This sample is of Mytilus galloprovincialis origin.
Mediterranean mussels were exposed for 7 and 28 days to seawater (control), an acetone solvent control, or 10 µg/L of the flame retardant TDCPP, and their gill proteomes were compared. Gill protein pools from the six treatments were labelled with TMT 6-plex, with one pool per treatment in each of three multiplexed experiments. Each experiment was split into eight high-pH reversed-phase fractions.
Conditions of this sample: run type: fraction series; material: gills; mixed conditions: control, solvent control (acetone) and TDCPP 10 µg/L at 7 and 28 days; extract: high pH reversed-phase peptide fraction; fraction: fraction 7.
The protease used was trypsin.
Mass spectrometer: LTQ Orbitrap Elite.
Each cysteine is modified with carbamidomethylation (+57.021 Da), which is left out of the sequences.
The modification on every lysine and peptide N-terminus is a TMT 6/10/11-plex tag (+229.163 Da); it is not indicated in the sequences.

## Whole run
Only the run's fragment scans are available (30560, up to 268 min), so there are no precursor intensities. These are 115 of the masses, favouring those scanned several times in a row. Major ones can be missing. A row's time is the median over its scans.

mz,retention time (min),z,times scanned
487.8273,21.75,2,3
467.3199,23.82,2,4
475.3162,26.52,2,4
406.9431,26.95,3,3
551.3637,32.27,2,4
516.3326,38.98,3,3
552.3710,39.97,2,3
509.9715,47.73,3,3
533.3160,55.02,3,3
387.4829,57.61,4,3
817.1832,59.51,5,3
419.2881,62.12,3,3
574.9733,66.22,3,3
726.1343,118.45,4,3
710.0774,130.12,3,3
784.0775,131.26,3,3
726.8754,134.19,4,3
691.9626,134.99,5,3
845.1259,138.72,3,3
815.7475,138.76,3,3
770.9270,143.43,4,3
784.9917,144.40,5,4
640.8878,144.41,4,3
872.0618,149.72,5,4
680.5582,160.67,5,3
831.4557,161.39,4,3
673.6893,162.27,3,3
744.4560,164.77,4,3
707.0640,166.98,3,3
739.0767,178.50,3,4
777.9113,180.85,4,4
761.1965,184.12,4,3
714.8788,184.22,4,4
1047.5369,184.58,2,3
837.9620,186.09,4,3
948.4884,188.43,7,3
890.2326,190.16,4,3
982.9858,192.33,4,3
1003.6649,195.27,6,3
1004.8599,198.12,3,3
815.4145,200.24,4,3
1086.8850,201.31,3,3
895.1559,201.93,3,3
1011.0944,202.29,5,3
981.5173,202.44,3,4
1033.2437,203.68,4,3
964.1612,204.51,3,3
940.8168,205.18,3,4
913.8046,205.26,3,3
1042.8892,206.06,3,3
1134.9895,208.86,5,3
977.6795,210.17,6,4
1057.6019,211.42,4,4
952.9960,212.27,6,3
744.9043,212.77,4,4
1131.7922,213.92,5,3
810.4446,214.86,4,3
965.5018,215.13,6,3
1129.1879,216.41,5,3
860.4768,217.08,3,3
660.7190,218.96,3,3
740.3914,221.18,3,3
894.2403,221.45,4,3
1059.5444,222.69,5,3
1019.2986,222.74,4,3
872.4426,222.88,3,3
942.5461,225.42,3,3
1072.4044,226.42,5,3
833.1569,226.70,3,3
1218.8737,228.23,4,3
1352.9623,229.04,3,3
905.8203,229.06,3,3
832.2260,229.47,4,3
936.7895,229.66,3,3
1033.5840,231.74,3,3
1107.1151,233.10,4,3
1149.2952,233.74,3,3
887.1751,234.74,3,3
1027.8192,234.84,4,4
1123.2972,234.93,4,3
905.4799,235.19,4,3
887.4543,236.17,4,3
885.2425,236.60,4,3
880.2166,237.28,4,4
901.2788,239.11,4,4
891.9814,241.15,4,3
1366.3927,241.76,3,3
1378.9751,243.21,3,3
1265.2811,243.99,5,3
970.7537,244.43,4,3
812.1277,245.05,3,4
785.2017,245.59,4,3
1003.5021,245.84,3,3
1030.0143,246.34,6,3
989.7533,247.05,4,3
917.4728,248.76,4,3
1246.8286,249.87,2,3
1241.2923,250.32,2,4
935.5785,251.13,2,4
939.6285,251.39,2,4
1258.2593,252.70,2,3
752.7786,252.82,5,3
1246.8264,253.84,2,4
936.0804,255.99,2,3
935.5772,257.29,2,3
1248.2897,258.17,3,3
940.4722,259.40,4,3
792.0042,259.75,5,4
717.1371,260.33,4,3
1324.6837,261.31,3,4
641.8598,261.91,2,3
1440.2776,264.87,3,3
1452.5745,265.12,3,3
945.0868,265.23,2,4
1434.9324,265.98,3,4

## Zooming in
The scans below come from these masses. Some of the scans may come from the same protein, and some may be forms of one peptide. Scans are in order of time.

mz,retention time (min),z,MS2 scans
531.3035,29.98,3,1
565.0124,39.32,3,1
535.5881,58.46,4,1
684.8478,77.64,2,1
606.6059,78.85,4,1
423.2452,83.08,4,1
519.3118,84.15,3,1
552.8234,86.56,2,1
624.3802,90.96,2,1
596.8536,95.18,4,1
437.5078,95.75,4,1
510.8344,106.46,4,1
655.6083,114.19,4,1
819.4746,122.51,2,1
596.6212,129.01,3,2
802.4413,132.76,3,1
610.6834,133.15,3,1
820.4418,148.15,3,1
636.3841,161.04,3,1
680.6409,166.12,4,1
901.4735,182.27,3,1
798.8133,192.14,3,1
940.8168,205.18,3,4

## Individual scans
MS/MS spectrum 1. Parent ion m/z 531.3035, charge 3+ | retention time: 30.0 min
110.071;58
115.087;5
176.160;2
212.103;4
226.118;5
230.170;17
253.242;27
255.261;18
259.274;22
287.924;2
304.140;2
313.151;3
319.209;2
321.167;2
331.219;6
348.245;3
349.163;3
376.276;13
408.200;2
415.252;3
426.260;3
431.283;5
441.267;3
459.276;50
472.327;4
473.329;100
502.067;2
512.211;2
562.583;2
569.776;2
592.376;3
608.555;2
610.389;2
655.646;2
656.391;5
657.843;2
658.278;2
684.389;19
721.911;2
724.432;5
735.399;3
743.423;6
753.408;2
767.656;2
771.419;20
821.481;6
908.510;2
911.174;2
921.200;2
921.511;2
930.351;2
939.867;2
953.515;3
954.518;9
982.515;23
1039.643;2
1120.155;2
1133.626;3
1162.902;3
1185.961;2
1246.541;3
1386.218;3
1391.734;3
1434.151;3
Identified fragments: y1 at 376.276, y2 at 473.329, y3 at 610.389, y4 at 724.432, y5 at 821.481, y6 at 908.510, y8 at 1133.626, b1 at 331.219, b2 at 459.276, b4 at 684.389, b5 at 771.419, b7 at 982.515, y3-H2O at 592.376, b2-H2O at 441.267, b5-H2O at 753.408, a2 at 431.283, a4 at 656.391, a5 at 743.423, a7 at 954.518, int PN at 212.103, int QP at 226.118, int PQS at 313.151, int PNH at 349.163, imm H at 110.071, whole tag at 230.170
Possible peptides:
1. TQPQSPNHPK: secure, 99%

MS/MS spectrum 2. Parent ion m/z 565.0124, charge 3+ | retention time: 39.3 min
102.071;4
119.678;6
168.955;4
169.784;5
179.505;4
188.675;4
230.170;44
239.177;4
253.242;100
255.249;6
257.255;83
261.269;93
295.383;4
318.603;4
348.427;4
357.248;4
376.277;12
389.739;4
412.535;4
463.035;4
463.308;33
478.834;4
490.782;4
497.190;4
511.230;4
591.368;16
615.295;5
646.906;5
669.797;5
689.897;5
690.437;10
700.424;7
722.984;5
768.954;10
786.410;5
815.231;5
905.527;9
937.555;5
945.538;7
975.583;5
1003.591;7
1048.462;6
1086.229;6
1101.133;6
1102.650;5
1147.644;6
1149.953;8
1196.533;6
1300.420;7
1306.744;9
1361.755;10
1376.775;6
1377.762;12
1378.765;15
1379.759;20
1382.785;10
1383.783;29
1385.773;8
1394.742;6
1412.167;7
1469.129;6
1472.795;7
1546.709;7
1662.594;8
Identified fragments: y1 at 376.277, y2 at 463.308, y3 at 591.368, y4 at 690.437, y6 at 905.527, b5 at 1003.591, whole tag at 230.170
Possible peptides:
1. SKNTNVQSK: probable, 85%

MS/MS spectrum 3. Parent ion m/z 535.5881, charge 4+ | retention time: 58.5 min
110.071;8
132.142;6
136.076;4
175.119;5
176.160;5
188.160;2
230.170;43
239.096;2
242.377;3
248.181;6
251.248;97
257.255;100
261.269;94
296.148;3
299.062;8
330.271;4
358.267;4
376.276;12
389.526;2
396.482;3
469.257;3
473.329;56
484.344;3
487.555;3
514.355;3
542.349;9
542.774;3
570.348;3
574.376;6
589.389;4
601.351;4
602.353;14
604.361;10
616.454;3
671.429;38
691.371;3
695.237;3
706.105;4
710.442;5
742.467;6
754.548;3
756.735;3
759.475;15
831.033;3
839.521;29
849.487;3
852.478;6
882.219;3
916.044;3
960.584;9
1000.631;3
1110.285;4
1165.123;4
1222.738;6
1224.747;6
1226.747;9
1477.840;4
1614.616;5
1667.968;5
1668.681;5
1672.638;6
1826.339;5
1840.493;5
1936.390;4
Identified fragments: y1 at 376.276, y2 at 473.329, y3 at 574.376, y4 at 671.429, y5 at 742.467, y6 at 839.521, b3 at 759.475, y1-H2O at 358.267, a2 at 616.454, int PSK at 542.349, int KDP at 570.348, int PSKPA at 710.442, whole tag at 230.170
Possible peptides:
1. GKDPSKPAPTPK: secure, 99%

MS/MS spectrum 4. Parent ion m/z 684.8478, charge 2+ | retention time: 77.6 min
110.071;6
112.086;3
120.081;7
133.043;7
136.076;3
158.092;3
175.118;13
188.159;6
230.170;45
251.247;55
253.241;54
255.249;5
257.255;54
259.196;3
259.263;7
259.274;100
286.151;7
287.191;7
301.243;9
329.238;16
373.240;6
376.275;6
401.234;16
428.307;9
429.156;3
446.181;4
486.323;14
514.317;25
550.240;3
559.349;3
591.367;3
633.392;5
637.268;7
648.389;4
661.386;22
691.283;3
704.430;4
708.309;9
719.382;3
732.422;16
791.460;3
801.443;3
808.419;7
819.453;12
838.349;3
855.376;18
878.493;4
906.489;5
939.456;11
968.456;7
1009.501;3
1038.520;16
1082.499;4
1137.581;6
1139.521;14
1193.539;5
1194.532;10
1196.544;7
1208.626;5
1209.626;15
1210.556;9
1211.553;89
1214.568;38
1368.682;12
Identified fragments: no assignments
Possible peptides: none found

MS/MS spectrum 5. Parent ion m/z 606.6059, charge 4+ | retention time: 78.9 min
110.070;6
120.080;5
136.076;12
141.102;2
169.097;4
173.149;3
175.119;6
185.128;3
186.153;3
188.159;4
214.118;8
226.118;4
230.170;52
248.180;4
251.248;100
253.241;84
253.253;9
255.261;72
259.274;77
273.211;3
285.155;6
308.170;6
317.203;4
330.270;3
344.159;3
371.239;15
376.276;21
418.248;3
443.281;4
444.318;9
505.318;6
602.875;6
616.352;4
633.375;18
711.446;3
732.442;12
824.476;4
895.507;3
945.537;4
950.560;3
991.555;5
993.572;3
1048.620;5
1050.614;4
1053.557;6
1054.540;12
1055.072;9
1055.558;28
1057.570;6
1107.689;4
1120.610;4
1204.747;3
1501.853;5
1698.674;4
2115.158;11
Identified fragments: y1 at 376.276, y2 at 505.318, y3 at 633.375, y4 at 732.442, y5 at 895.507, y7 at 1120.610, b1 at 317.203, b2 at 418.248, y3-NH3 at 616.352, imm F at 120.080, imm Y at 136.076, whole tag at 230.170
Possible peptides:
1. STFGKPARPQYVQEK: probable, 90%

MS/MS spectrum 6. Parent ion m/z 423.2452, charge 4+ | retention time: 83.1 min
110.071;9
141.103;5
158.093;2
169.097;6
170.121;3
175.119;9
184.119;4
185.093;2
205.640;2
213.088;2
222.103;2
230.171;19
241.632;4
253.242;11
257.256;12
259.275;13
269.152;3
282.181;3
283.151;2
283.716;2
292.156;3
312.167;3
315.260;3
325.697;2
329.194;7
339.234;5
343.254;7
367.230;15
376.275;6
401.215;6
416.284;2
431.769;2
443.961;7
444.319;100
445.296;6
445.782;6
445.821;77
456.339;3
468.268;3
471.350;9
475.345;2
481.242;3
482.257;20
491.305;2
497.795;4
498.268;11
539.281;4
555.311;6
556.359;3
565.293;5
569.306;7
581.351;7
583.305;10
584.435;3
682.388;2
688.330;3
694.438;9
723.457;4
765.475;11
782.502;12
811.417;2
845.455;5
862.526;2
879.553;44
Identified fragments: y1 at 175.119, y3 at 329.194, y7 at 782.502, y8 at 879.553, y9 2+ at 497.795, b1 at 367.230, b1 2+ at 184.119, b2 at 482.257, b2 2+ at 241.632, b3 at 583.305, b3 2+ at 292.156, b5 at 811.417, y1-NH3 at 158.093, y3-NH3 at 312.167, y4-NH3 at 468.268, y5-NH3 at 581.351, y6-NH3 at 694.438, y7-NH3 at 765.475, y8-NH3 at 862.526, y8-NH3 2+ at 431.769, b3-H2O at 565.293, b3-H2O 2+ at 283.151, a1 at 339.234, a3 at 555.311, int PAL at 282.181, imm H at 110.071, whole tag at 230.171
Possible peptides:
1. HDTLDPALLRPGR: secure, 99%

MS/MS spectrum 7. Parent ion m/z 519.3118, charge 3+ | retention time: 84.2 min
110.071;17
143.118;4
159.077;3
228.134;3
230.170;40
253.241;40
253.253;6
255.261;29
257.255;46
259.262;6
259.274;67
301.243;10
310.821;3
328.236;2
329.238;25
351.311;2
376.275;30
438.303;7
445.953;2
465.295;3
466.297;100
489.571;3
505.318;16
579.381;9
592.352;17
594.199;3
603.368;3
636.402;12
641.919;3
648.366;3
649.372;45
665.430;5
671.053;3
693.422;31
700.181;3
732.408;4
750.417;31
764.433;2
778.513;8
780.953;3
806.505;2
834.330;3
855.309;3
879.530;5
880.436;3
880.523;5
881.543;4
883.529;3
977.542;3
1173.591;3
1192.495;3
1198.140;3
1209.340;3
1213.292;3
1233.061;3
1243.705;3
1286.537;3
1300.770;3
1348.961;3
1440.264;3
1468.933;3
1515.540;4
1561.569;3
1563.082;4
Identified fragments: y1 at 376.275, y2 at 505.318, y3 at 592.352, y4 at 649.372, y5 at 750.417, y8 at 977.542, b1 at 329.238, b2 at 466.297, b3 at 579.381, b4 at 636.402, b5 at 693.422, b6 at 806.505, y5-H2O at 732.408, a1 at 301.243, a2 at 438.303, a5 at 665.430, a6 at 778.513, int TG at 159.077, int IGG at 228.134, imm H at 110.071, whole tag at 230.170
Possible peptides:
1. VHIGGLTGSEK: secure, 99%

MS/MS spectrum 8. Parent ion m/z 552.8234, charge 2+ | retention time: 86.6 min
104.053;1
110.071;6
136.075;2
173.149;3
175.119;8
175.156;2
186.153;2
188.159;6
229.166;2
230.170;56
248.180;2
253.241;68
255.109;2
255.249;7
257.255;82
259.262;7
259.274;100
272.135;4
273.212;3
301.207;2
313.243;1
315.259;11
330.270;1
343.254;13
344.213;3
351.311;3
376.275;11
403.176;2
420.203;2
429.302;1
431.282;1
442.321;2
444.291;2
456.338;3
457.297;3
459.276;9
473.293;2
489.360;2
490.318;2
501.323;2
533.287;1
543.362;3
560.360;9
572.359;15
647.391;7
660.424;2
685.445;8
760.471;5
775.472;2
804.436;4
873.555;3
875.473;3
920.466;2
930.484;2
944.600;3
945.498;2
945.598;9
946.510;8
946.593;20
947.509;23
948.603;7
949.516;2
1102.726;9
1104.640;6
Identified fragments: y1 at 175.119, y3 at 420.203, y4 at 533.287, y7 at 804.436, b1 at 301.207, b3 at 459.276, b4 at 572.359, b5 at 685.445, y2-NH3 at 272.135, y3-NH3 at 403.176, a1 at 273.212, a3 at 431.282, precursor at 1104.640, imm M at 104.053, whole tag at 230.170
Possible peptides:
1. ASALIMNR: favoured, 65%

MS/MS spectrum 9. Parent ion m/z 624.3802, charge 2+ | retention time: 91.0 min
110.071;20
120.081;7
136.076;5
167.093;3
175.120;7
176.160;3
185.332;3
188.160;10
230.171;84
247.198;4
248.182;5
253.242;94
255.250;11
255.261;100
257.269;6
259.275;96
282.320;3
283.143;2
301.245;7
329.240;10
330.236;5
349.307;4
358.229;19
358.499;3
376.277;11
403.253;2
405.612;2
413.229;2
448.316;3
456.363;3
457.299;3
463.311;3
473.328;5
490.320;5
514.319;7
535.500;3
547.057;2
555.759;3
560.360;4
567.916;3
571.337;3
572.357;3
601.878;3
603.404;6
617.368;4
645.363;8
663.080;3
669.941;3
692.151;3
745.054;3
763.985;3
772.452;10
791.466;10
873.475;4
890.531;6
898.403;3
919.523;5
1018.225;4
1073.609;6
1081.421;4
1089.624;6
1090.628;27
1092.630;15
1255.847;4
Identified fragments: y1 at 376.277, y2 at 490.320, y3 at 603.404, y5 at 791.466, y6 at 890.531, b1 at 358.229, b2 at 457.299, b3 at 514.319, b4 at 645.363, a1 at 330.236, a4 at 617.368, whole tag at 230.171
Possible peptides:
1. QVGMLNK: probable, 90%

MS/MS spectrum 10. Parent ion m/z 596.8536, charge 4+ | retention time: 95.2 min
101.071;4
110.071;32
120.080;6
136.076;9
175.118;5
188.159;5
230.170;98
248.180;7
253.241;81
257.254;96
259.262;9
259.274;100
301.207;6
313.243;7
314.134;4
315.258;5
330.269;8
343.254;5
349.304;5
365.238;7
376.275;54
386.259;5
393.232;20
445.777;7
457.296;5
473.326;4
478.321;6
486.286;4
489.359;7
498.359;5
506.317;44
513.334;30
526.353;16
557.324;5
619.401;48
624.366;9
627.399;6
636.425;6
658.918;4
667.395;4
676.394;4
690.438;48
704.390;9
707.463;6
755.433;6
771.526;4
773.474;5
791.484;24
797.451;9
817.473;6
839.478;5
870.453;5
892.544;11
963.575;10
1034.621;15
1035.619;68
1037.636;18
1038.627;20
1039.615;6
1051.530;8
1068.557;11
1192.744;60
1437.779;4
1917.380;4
Identified fragments: y1 at 376.275, y2 at 513.334, y4 at 755.433, y5 at 870.453, y7 at 1068.557, y10 2+ at 797.451, b1 at 393.232, b2 at 506.317, b3 at 619.401, b4 at 690.438, b5 at 791.484, b8 2+ at 658.918, y3-NH3 at 624.366, y7-NH3 at 1051.530, b5-H2O at 773.474, a1 at 365.238, a2 at 478.321, int PTD at 314.134, int PAK at 526.353, int TPAK at 627.399, int PAKPTD at 839.478, imm Q at 101.071, imm H at 110.071, imm Y at 136.076, whole tag at 230.170
Possible peptides:
1. YLLATPAKPTDNQHK: secure, 99%
Likely also present: AGQAFLK, 2+, precursor 596.88. Ions: b3 at 486.286, y2 at 489.359, b4 at 557.324, y3 at 636.425, b5 at 704.390, y4 at 707.463, b6 at 817.473, y6 at 892.544

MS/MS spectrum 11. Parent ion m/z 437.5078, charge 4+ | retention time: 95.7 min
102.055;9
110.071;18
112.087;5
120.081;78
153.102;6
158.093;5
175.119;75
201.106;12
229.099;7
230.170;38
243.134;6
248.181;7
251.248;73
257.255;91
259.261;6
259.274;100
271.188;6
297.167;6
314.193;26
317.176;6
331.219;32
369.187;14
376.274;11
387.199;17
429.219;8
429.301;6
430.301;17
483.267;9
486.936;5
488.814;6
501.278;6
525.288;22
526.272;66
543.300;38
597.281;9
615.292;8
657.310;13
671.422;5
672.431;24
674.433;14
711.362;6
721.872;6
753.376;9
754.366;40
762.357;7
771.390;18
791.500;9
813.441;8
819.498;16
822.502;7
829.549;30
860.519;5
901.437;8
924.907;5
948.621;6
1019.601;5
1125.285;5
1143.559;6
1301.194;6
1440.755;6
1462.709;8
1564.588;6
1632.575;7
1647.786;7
Identified fragments: y1 at 175.119, y2 at 331.219, y4 at 543.300, y6 at 771.390, b3 at 829.549, b4 2+ at 488.814, y1-NH3 at 158.093, y2-NH3 at 314.193, y3-NH3 at 429.219, y4-H2O at 525.288, y4-NH3 at 526.272, y5-NH3 at 657.310, y6-H2O at 753.376, y6-NH3 at 754.366, y7-NH3 at 901.437, y9-NH3 at 1143.559, int PM-CO at 201.106, int PM at 229.099, int IE at 243.134, int PDR at 369.187, int PMPDR at 597.281, imm E at 102.055, imm R-NH3 at 112.087, imm F at 120.081, whole tag at 230.170
Possible peptides:
1. KIEFPMPDRR: secure, 99%

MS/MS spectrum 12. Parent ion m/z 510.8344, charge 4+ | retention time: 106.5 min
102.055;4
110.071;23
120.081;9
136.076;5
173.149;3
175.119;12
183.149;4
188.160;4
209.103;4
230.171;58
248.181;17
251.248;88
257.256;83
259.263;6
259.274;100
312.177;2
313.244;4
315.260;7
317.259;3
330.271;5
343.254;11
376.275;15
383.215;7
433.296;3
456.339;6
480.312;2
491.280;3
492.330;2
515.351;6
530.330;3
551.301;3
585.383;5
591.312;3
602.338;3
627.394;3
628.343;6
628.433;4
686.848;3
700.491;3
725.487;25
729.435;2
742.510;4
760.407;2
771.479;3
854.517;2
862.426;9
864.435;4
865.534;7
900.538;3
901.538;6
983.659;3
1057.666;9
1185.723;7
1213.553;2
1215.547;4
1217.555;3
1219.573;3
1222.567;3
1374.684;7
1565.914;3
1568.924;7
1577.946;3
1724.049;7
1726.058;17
Identified fragments: y1 at 376.275, y4 at 742.510, y6 at 983.659, y6 2+ at 492.330, b1 at 343.254, b2 at 456.339, b3 at 585.383, b5 at 1057.666, b6 at 1185.723, y2-NH3 at 515.351, y3-NH3 at 628.433, y4-NH3 at 725.487, a1 at 315.260, imm E at 102.055, whole tag at 230.171
Possible peptides:
1. IIEKDQLPIRK: secure, 99%

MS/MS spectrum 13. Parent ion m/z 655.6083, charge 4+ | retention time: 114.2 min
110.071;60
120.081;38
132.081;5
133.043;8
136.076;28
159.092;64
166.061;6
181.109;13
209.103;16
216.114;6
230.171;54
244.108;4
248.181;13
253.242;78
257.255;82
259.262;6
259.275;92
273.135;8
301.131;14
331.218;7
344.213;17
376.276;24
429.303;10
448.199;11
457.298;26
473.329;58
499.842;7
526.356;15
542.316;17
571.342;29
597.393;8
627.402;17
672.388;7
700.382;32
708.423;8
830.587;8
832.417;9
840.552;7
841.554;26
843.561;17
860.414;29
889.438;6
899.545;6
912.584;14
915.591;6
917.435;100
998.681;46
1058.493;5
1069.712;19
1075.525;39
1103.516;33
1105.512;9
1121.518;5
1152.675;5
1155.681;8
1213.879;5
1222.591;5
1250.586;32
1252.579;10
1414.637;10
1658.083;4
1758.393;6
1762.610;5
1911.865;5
Identified fragments: y1 at 376.276, y2 at 473.329, y3 at 830.587, y5 at 998.681, y5 2+ at 499.842, y6 at 1069.712, b1 at 344.213, b2 at 457.298, b3 at 571.342, b4 at 700.382, b5 at 860.414, b6 at 917.435, b7 at 1103.516, b8 at 1250.586, a2 at 429.303, a4 at 672.388, a5 at 832.417, a6 at 889.438, a7 at 1075.525, a8 at 1222.591, int HA-CO at 181.109, int HA at 209.103, int GW-CO at 216.114, int GW at 244.108, int YH-CO at 273.135, int YH at 301.131, int FYH at 448.199, int PAK at 526.356, int APAK at 597.393, imm H at 110.071, imm F at 120.081, imm C(cam) at 133.043, imm Y at 136.076, imm W at 159.092, whole tag at 230.171
Possible peptides:
1. NINECGWFYHAPAKPK: secure, 99%

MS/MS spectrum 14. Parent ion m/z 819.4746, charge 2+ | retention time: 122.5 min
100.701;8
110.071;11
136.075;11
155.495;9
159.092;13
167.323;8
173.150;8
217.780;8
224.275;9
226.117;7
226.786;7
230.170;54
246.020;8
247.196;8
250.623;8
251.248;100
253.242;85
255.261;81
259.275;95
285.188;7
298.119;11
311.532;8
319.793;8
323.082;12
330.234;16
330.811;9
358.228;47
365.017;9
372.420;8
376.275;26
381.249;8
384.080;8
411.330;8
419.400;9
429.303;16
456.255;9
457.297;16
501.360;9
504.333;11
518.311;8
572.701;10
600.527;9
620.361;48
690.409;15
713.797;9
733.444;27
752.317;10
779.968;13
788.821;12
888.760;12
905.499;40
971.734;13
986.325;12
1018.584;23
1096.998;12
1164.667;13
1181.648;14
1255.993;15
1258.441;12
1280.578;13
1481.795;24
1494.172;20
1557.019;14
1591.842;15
Identified fragments: y1 at 376.275, y2 at 504.333, y3 at 690.409, y5 at 905.499, y6 at 1018.584, y7 at 1181.648, b1 at 358.228, b2 at 457.297, b3 at 620.361, b4 at 733.444, a1 at 330.234, a2 at 429.303, imm Y at 136.075, imm W at 159.092, whole tag at 230.170
Possible peptides:
1. QVYISQWQK: secure, 99%

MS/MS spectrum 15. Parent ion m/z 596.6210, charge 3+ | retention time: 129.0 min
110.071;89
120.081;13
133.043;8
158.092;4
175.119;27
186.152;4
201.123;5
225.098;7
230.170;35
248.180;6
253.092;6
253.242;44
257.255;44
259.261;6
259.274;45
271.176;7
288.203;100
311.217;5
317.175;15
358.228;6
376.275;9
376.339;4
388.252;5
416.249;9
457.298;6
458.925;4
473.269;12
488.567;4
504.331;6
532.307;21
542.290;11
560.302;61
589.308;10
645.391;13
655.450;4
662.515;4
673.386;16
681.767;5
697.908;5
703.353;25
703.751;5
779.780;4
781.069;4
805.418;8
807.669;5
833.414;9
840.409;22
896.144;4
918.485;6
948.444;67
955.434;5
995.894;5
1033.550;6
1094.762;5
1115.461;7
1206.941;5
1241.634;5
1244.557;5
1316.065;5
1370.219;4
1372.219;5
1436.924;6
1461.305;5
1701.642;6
Identified fragments: y1 at 175.119, y2 at 288.203, y4 at 589.308, y5 at 703.353, y6 at 840.409, y7 at 955.434, y8 at 1115.461, b1 at 416.249, b2 at 473.269, b3 at 560.302, b4 at 673.386, b5 at 833.414, b6 at 948.444, y1-NH3 at 158.092, y2-NH3 at 271.176, b3-H2O at 542.290, a1 at 388.252, a3 at 532.307, a4 at 645.391, a5 at 805.418, int SI at 201.123, int DH-CO at 225.098, int DH at 253.092, imm H at 110.071, imm C(cam) at 133.043, whole tag at 230.170
Possible peptides:
1. WGSICDHNWDIR: secure, 99%

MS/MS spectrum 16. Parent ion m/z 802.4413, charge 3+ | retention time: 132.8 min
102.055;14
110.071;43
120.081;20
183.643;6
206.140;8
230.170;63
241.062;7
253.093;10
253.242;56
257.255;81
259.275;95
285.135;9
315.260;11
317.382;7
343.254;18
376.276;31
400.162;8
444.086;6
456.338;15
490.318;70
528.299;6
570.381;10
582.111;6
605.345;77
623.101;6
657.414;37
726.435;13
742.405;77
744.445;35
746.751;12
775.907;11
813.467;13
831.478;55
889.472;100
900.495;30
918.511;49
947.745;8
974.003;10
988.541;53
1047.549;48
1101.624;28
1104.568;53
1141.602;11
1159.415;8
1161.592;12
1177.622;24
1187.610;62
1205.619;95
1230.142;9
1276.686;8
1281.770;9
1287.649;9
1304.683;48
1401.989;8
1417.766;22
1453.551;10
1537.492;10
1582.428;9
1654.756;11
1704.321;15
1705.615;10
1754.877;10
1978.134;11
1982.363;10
Identified fragments: y1 at 376.276, y2 at 490.318, y3 at 605.345, y4 at 742.405, y5 at 889.472, y6 at 988.541, y7 at 1101.624, b1 at 343.254, b2 at 456.338, b4 at 570.381, b5 at 657.414, b6 at 744.445, b7 at 831.478, b8 at 918.511, b9 at 1047.549, b10 at 1104.568, b11 at 1205.619, b12 at 1304.683, b13 at 1417.766, b6-H2O at 726.435, b7-H2O at 813.467, b8-H2O at 900.495, b11-H2O at 1187.610, a1 at 315.260, a11 at 1177.622, a12 at 1276.686, int HD at 253.093, int FH at 285.135, int FHD at 400.162, imm E at 102.055, imm H at 110.071, imm F at 120.081, whole tag at 230.170
Possible peptides:
1. LIGGSSSSEGTVLVFHDNK: secure, 99%

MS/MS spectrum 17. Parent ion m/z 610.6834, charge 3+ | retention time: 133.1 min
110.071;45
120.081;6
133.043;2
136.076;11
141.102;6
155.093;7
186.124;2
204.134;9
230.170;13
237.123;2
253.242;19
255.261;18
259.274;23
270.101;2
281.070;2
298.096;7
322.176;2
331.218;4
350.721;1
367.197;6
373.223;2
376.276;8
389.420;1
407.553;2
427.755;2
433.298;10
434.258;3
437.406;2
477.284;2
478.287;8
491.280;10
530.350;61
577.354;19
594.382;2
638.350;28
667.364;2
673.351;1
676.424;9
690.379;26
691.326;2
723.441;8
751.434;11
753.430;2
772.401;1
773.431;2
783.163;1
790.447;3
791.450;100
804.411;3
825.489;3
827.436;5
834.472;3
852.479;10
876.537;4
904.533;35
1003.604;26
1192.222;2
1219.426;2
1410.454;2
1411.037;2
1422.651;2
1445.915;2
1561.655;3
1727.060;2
Identified fragments: y1 at 376.276, y2 at 433.298, y3 at 530.350, y4 at 690.379, y5 at 827.436, b1 at 331.218, b2 at 478.287, b3 at 577.354, b4 at 676.424, b5 at 791.450, b6 at 904.533, b7 at 1003.604, y4-NH3 at 673.351, a6 at 876.537, int HC-CO at 270.101, int HC at 298.096, imm H at 110.071, imm F at 120.081, imm C(cam) at 133.043, whole tag at 230.170
Possible peptides:
1. TFVVDLVHCPGK: secure, 99%

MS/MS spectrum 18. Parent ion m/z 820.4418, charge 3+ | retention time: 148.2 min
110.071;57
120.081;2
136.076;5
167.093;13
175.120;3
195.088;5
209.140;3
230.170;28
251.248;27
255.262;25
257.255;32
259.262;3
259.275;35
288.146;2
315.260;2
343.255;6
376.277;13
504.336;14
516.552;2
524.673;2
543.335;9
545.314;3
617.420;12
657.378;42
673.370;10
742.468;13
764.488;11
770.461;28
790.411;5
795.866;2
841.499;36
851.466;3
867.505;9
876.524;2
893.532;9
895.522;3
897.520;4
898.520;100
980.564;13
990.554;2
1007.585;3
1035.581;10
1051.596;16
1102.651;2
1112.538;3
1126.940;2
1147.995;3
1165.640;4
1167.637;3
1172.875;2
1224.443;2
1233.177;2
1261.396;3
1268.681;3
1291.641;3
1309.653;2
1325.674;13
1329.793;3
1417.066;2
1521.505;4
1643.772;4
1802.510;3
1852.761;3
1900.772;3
Identified fragments: y1 at 376.277, y2 at 504.336, y3 at 617.420, y4 at 764.488, y5 at 893.532, y6 at 980.564, y7 at 1051.596, y8 at 1165.640, y9 at 1325.674, b1 at 343.255, b3 at 543.335, b4 at 657.378, b5 at 770.461, b6 at 841.499, b7 at 898.520, b8 at 1035.581, a1 at 315.260, a5 at 742.468, a8 at 1007.585, int GH-CO at 167.093, int GH at 195.088, imm H at 110.071, imm F at 120.081, whole tag at 230.170
Possible peptides:
1. LAENIAGHVCNASEFLQK: secure, 99%

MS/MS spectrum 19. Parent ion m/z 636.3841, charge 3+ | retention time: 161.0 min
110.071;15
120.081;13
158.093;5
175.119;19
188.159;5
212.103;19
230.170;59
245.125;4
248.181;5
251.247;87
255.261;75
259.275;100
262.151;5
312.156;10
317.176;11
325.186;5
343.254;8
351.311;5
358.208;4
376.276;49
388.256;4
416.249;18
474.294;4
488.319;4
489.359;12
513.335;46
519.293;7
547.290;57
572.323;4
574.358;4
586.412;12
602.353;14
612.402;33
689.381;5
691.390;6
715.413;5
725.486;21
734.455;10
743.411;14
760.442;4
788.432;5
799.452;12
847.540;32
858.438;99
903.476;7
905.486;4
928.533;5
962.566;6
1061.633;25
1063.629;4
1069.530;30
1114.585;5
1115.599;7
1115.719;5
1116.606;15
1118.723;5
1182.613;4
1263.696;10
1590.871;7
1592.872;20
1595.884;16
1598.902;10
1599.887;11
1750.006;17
Identified fragments: y1 at 175.119, y2 at 262.151, y4 at 488.319, y6 at 734.455, y7 at 847.540, y8 at 962.566, y9 at 1061.633, y11 at 1263.696, y1-NH3 at 158.093, y2-NH3 at 245.125, y3-NH3 at 358.208, imm F at 120.081, whole tag at 230.170
Possible peptides:
1. GKSDVDLVFLLSR: probable, 90%

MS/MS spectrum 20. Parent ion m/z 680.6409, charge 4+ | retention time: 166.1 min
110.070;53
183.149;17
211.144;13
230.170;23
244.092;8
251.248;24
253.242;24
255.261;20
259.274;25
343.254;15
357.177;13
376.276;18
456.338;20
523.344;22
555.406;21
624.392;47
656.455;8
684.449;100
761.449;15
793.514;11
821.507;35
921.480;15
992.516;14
Identified fragments: y1 at 376.276, y2 at 523.344, y3 at 624.392, y4 at 761.449, y5 at 921.480, y6 at 992.516, b1 at 343.254, b2 at 456.338, b3 at 555.406, b4 at 684.449, b5 at 821.507, a4 at 656.455, a5 at 793.514, int PL-CO at 183.149, int PL at 211.144, int QD at 244.092, int IQD at 357.177, imm H at 110.070, whole tag at 230.170
Possible peptides:
1. ILVEHPLIQDIVQACHTFK: secure, 99%

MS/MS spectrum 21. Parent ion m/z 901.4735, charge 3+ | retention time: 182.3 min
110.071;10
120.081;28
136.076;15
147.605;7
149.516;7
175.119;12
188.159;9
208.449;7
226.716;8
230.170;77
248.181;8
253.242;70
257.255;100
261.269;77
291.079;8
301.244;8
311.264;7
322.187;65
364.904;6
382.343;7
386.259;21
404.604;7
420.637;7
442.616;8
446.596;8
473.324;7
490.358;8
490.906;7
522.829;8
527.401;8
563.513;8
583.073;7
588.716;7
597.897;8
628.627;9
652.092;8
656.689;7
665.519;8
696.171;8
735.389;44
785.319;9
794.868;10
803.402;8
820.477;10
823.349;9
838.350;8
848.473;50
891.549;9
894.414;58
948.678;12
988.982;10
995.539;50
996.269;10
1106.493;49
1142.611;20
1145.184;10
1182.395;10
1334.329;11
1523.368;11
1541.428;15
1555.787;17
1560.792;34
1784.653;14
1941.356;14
Identified fragments: y1 at 175.119, y2 at 322.187, y7 at 894.414, y9 at 1106.493, y11 at 1560.792, b2 at 386.259, b5 at 735.389, b6 at 848.473, b7 at 995.539, b8 at 1142.611, a1 at 301.244, a6 at 820.477, imm F at 120.081, imm Y at 136.076, whole tag at 230.170
Possible peptides:
1. VGYEGIFFPKPDSPCLDFR: secure, 99%

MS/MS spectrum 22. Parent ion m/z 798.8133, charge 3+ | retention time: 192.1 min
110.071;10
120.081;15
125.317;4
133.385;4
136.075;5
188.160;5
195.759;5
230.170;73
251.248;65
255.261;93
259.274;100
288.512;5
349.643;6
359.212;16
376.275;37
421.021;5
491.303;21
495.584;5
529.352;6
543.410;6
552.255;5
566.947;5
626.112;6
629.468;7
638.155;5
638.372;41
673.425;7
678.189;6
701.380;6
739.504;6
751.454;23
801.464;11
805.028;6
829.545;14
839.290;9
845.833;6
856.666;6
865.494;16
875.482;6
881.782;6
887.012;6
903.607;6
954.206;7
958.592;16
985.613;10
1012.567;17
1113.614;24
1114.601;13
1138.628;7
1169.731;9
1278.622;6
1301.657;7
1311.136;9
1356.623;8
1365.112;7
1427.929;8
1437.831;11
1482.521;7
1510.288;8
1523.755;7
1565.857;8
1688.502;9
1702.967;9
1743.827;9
Identified fragments: y1 at 376.275, y2 at 491.303, y3 at 638.372, y4 at 751.454, y5 at 865.494, y6 at 1012.567, y7 at 1113.614, y11 at 1565.857, b1 at 359.212, b3 at 829.545, b4 at 958.592, imm F at 120.081, whole tag at 230.170
Possible peptides:
1. ELKEPLLTFNLFDK: secure, 99%

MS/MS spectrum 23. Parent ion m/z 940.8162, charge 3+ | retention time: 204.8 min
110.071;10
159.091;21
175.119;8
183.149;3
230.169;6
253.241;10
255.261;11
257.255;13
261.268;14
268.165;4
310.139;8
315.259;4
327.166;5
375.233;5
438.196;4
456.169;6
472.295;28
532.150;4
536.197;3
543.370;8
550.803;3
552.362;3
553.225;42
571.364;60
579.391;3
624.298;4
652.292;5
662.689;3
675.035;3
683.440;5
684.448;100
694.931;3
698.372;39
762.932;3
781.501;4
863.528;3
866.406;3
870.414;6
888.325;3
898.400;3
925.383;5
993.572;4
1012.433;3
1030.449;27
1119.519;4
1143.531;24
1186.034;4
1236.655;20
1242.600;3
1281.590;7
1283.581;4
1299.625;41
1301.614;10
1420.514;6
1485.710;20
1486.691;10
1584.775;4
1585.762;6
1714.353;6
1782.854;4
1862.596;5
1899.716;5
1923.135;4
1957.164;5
Identified fragments: y1 at 175.119, y3 at 375.233, y5 at 698.372, y7 at 870.414, y8 at 1030.449, y9 at 1143.531, y10 at 1242.600, y11 at 1299.625, y12 at 1485.710, y13 at 1584.775, b2 at 472.295, b3 at 571.364, b4 at 684.448, b5 at 781.501, b7 at 993.572, b9 at 1236.655, y8-H2O at 1012.433, a1 at 315.259, a3 at 543.370, int PPD at 310.139, int PPDQ at 438.196, int PDQD at 456.169, int PPDQD at 553.225, int PPDQDV at 652.292, imm H at 110.071, imm W at 159.091, whole tag at 230.169
Possible peptides:
1. IEVLPPDQDVWGVICGDHWSIR: secure, 99%

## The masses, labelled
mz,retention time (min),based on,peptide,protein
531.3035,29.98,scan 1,TQPQSPNHPK,"Dynein heavy chain, axonemal (A0A8B6HBF9)"
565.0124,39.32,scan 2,SKNTNVQSK,EDR1/CTR1/ARMC3-like peptidase-like domain-containing protein (A0A8B6FWK6)
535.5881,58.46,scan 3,GKDPSKPAPTPK,Sperm flagellar protein 2 (A0A8B6BM01)
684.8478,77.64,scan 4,unknown,-
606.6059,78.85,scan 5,STFGKPARPQYVQEK,Uncharacterized protein (A0A8B6EX58)
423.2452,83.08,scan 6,HDTLDPALLRPGR,26S proteasome regulatory subunit 6B (A0A8B6BZU0)
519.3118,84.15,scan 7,VHIGGLTGSEK,Fibrillin 1 (A0A8B6FCU4)
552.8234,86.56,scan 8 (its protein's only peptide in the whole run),ASALIMNR (uncertain),"Serpin B (A0A8B6DVC3), if the peptide is right (rests on one peptide)"
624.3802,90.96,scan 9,QVGMLNK,"Dynein heavy chain, axonemal (A0A8B6HBF9)"
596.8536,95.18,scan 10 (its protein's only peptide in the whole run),YLLATPAKPTDNQHK,Very long-chain fatty acid transport protein (A0A8B6EA75) (rests on one peptide)
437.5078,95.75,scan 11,KIEFPMPDRR,26S proteasome regulatory subunit 6B (A0A8B6BZU0)
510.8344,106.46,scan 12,IIEKDQLPIRK,Fibrillin 1 (A0A8B6FCU4)
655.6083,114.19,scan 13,NINECGWFYHAPAKPK,Uncharacterized protein (A0A8B6EX58)
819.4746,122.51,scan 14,QVYISQWQK,Sperm flagellar protein 2 (A0A8B6BM01)
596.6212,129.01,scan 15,WGSICDHNWDIR,protein-lysine 6-oxidase (A0A8B6BYT0)
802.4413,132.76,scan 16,LIGGSSSSEGTVLVFHDNK,protein-lysine 6-oxidase (A0A8B6BYT0)
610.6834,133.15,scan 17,TFVVDLVHCPGK,EDR1/CTR1/ARMC3-like peptidase-like domain-containing protein (A0A8B6FWK6)
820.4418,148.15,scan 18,LAENIAGHVCNASEFLQK,Catalase (A0A8B6BJ32)
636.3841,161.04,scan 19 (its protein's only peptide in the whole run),GKSDVDLVFLLSR,2'-5'-oligoadenylate synthetase (A0A8B6CDF9) (rests on one peptide)
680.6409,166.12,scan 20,ILVEHPLIQDIVQACHTFK,Sperm flagellar protein 2 (A0A8B6BM01)
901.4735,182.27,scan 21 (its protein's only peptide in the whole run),VGYEGIFFPKPDSPCLDFR,Nocturnin (A0A8B6D3C4) (rests on one peptide)
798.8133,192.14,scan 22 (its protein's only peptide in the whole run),ELKEPLLTFNLFDK,Rho GTPase-activating protein 12/27 (A0A8B6CZZ7) (rests on one peptide)
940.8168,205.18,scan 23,IEVLPPDQDVWGVICGDHWSIR,protein-lysine 6-oxidase (A0A8B6BYT0)

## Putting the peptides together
- Scans 1 and 9: 2 peptides of Dynein heavy chain, axonemal (MGAL_10B063052, A0A8B6HBF9). These scans cover residues 641-650 and 1783-1789 of its 2006 residues.
- Scans 2 and 17: 2 peptides of EDR1/CTR1/ARMC3-like peptidase-like domain-containing protein (MGAL_10B053277, A0A8B6FWK6). These scans cover residues 493-501 and 861-872 of its 887 residues.
- Scans 3, 14 and 20: 3 peptides of Sperm flagellar protein 2 (MGAL_10B022787, A0A8B6BM01). These scans cover residues 670-681, 1091-1099 and 1845-1863 of its 1887 residues.
- Scans 5 and 13: 2 peptides of Uncharacterized protein (MGAL_10B038137, A0A8B6EX58). These scans cover residues 6-21 and 281-295 of its 352 residues.
- Scans 6 and 11: 2 peptides of 26S proteasome regulatory subunit 6B (MGAL_10B004106, A0A8B6BZU0). These scans cover residues 313-325 and 329-338 of its 417 residues.
- Scans 7 and 12: 2 peptides of Fibrillin 1 (MGAL_10B052405, A0A8B6FCU4). These scans cover residues 515-536 of its 641 residues.
- Scans 15, 16 and 23: 3 peptides of protein-lysine 6-oxidase (MGAL_10B037768, A0A8B6BYT0). These scans cover residues 28-58 and 599-620 of its 903 residues.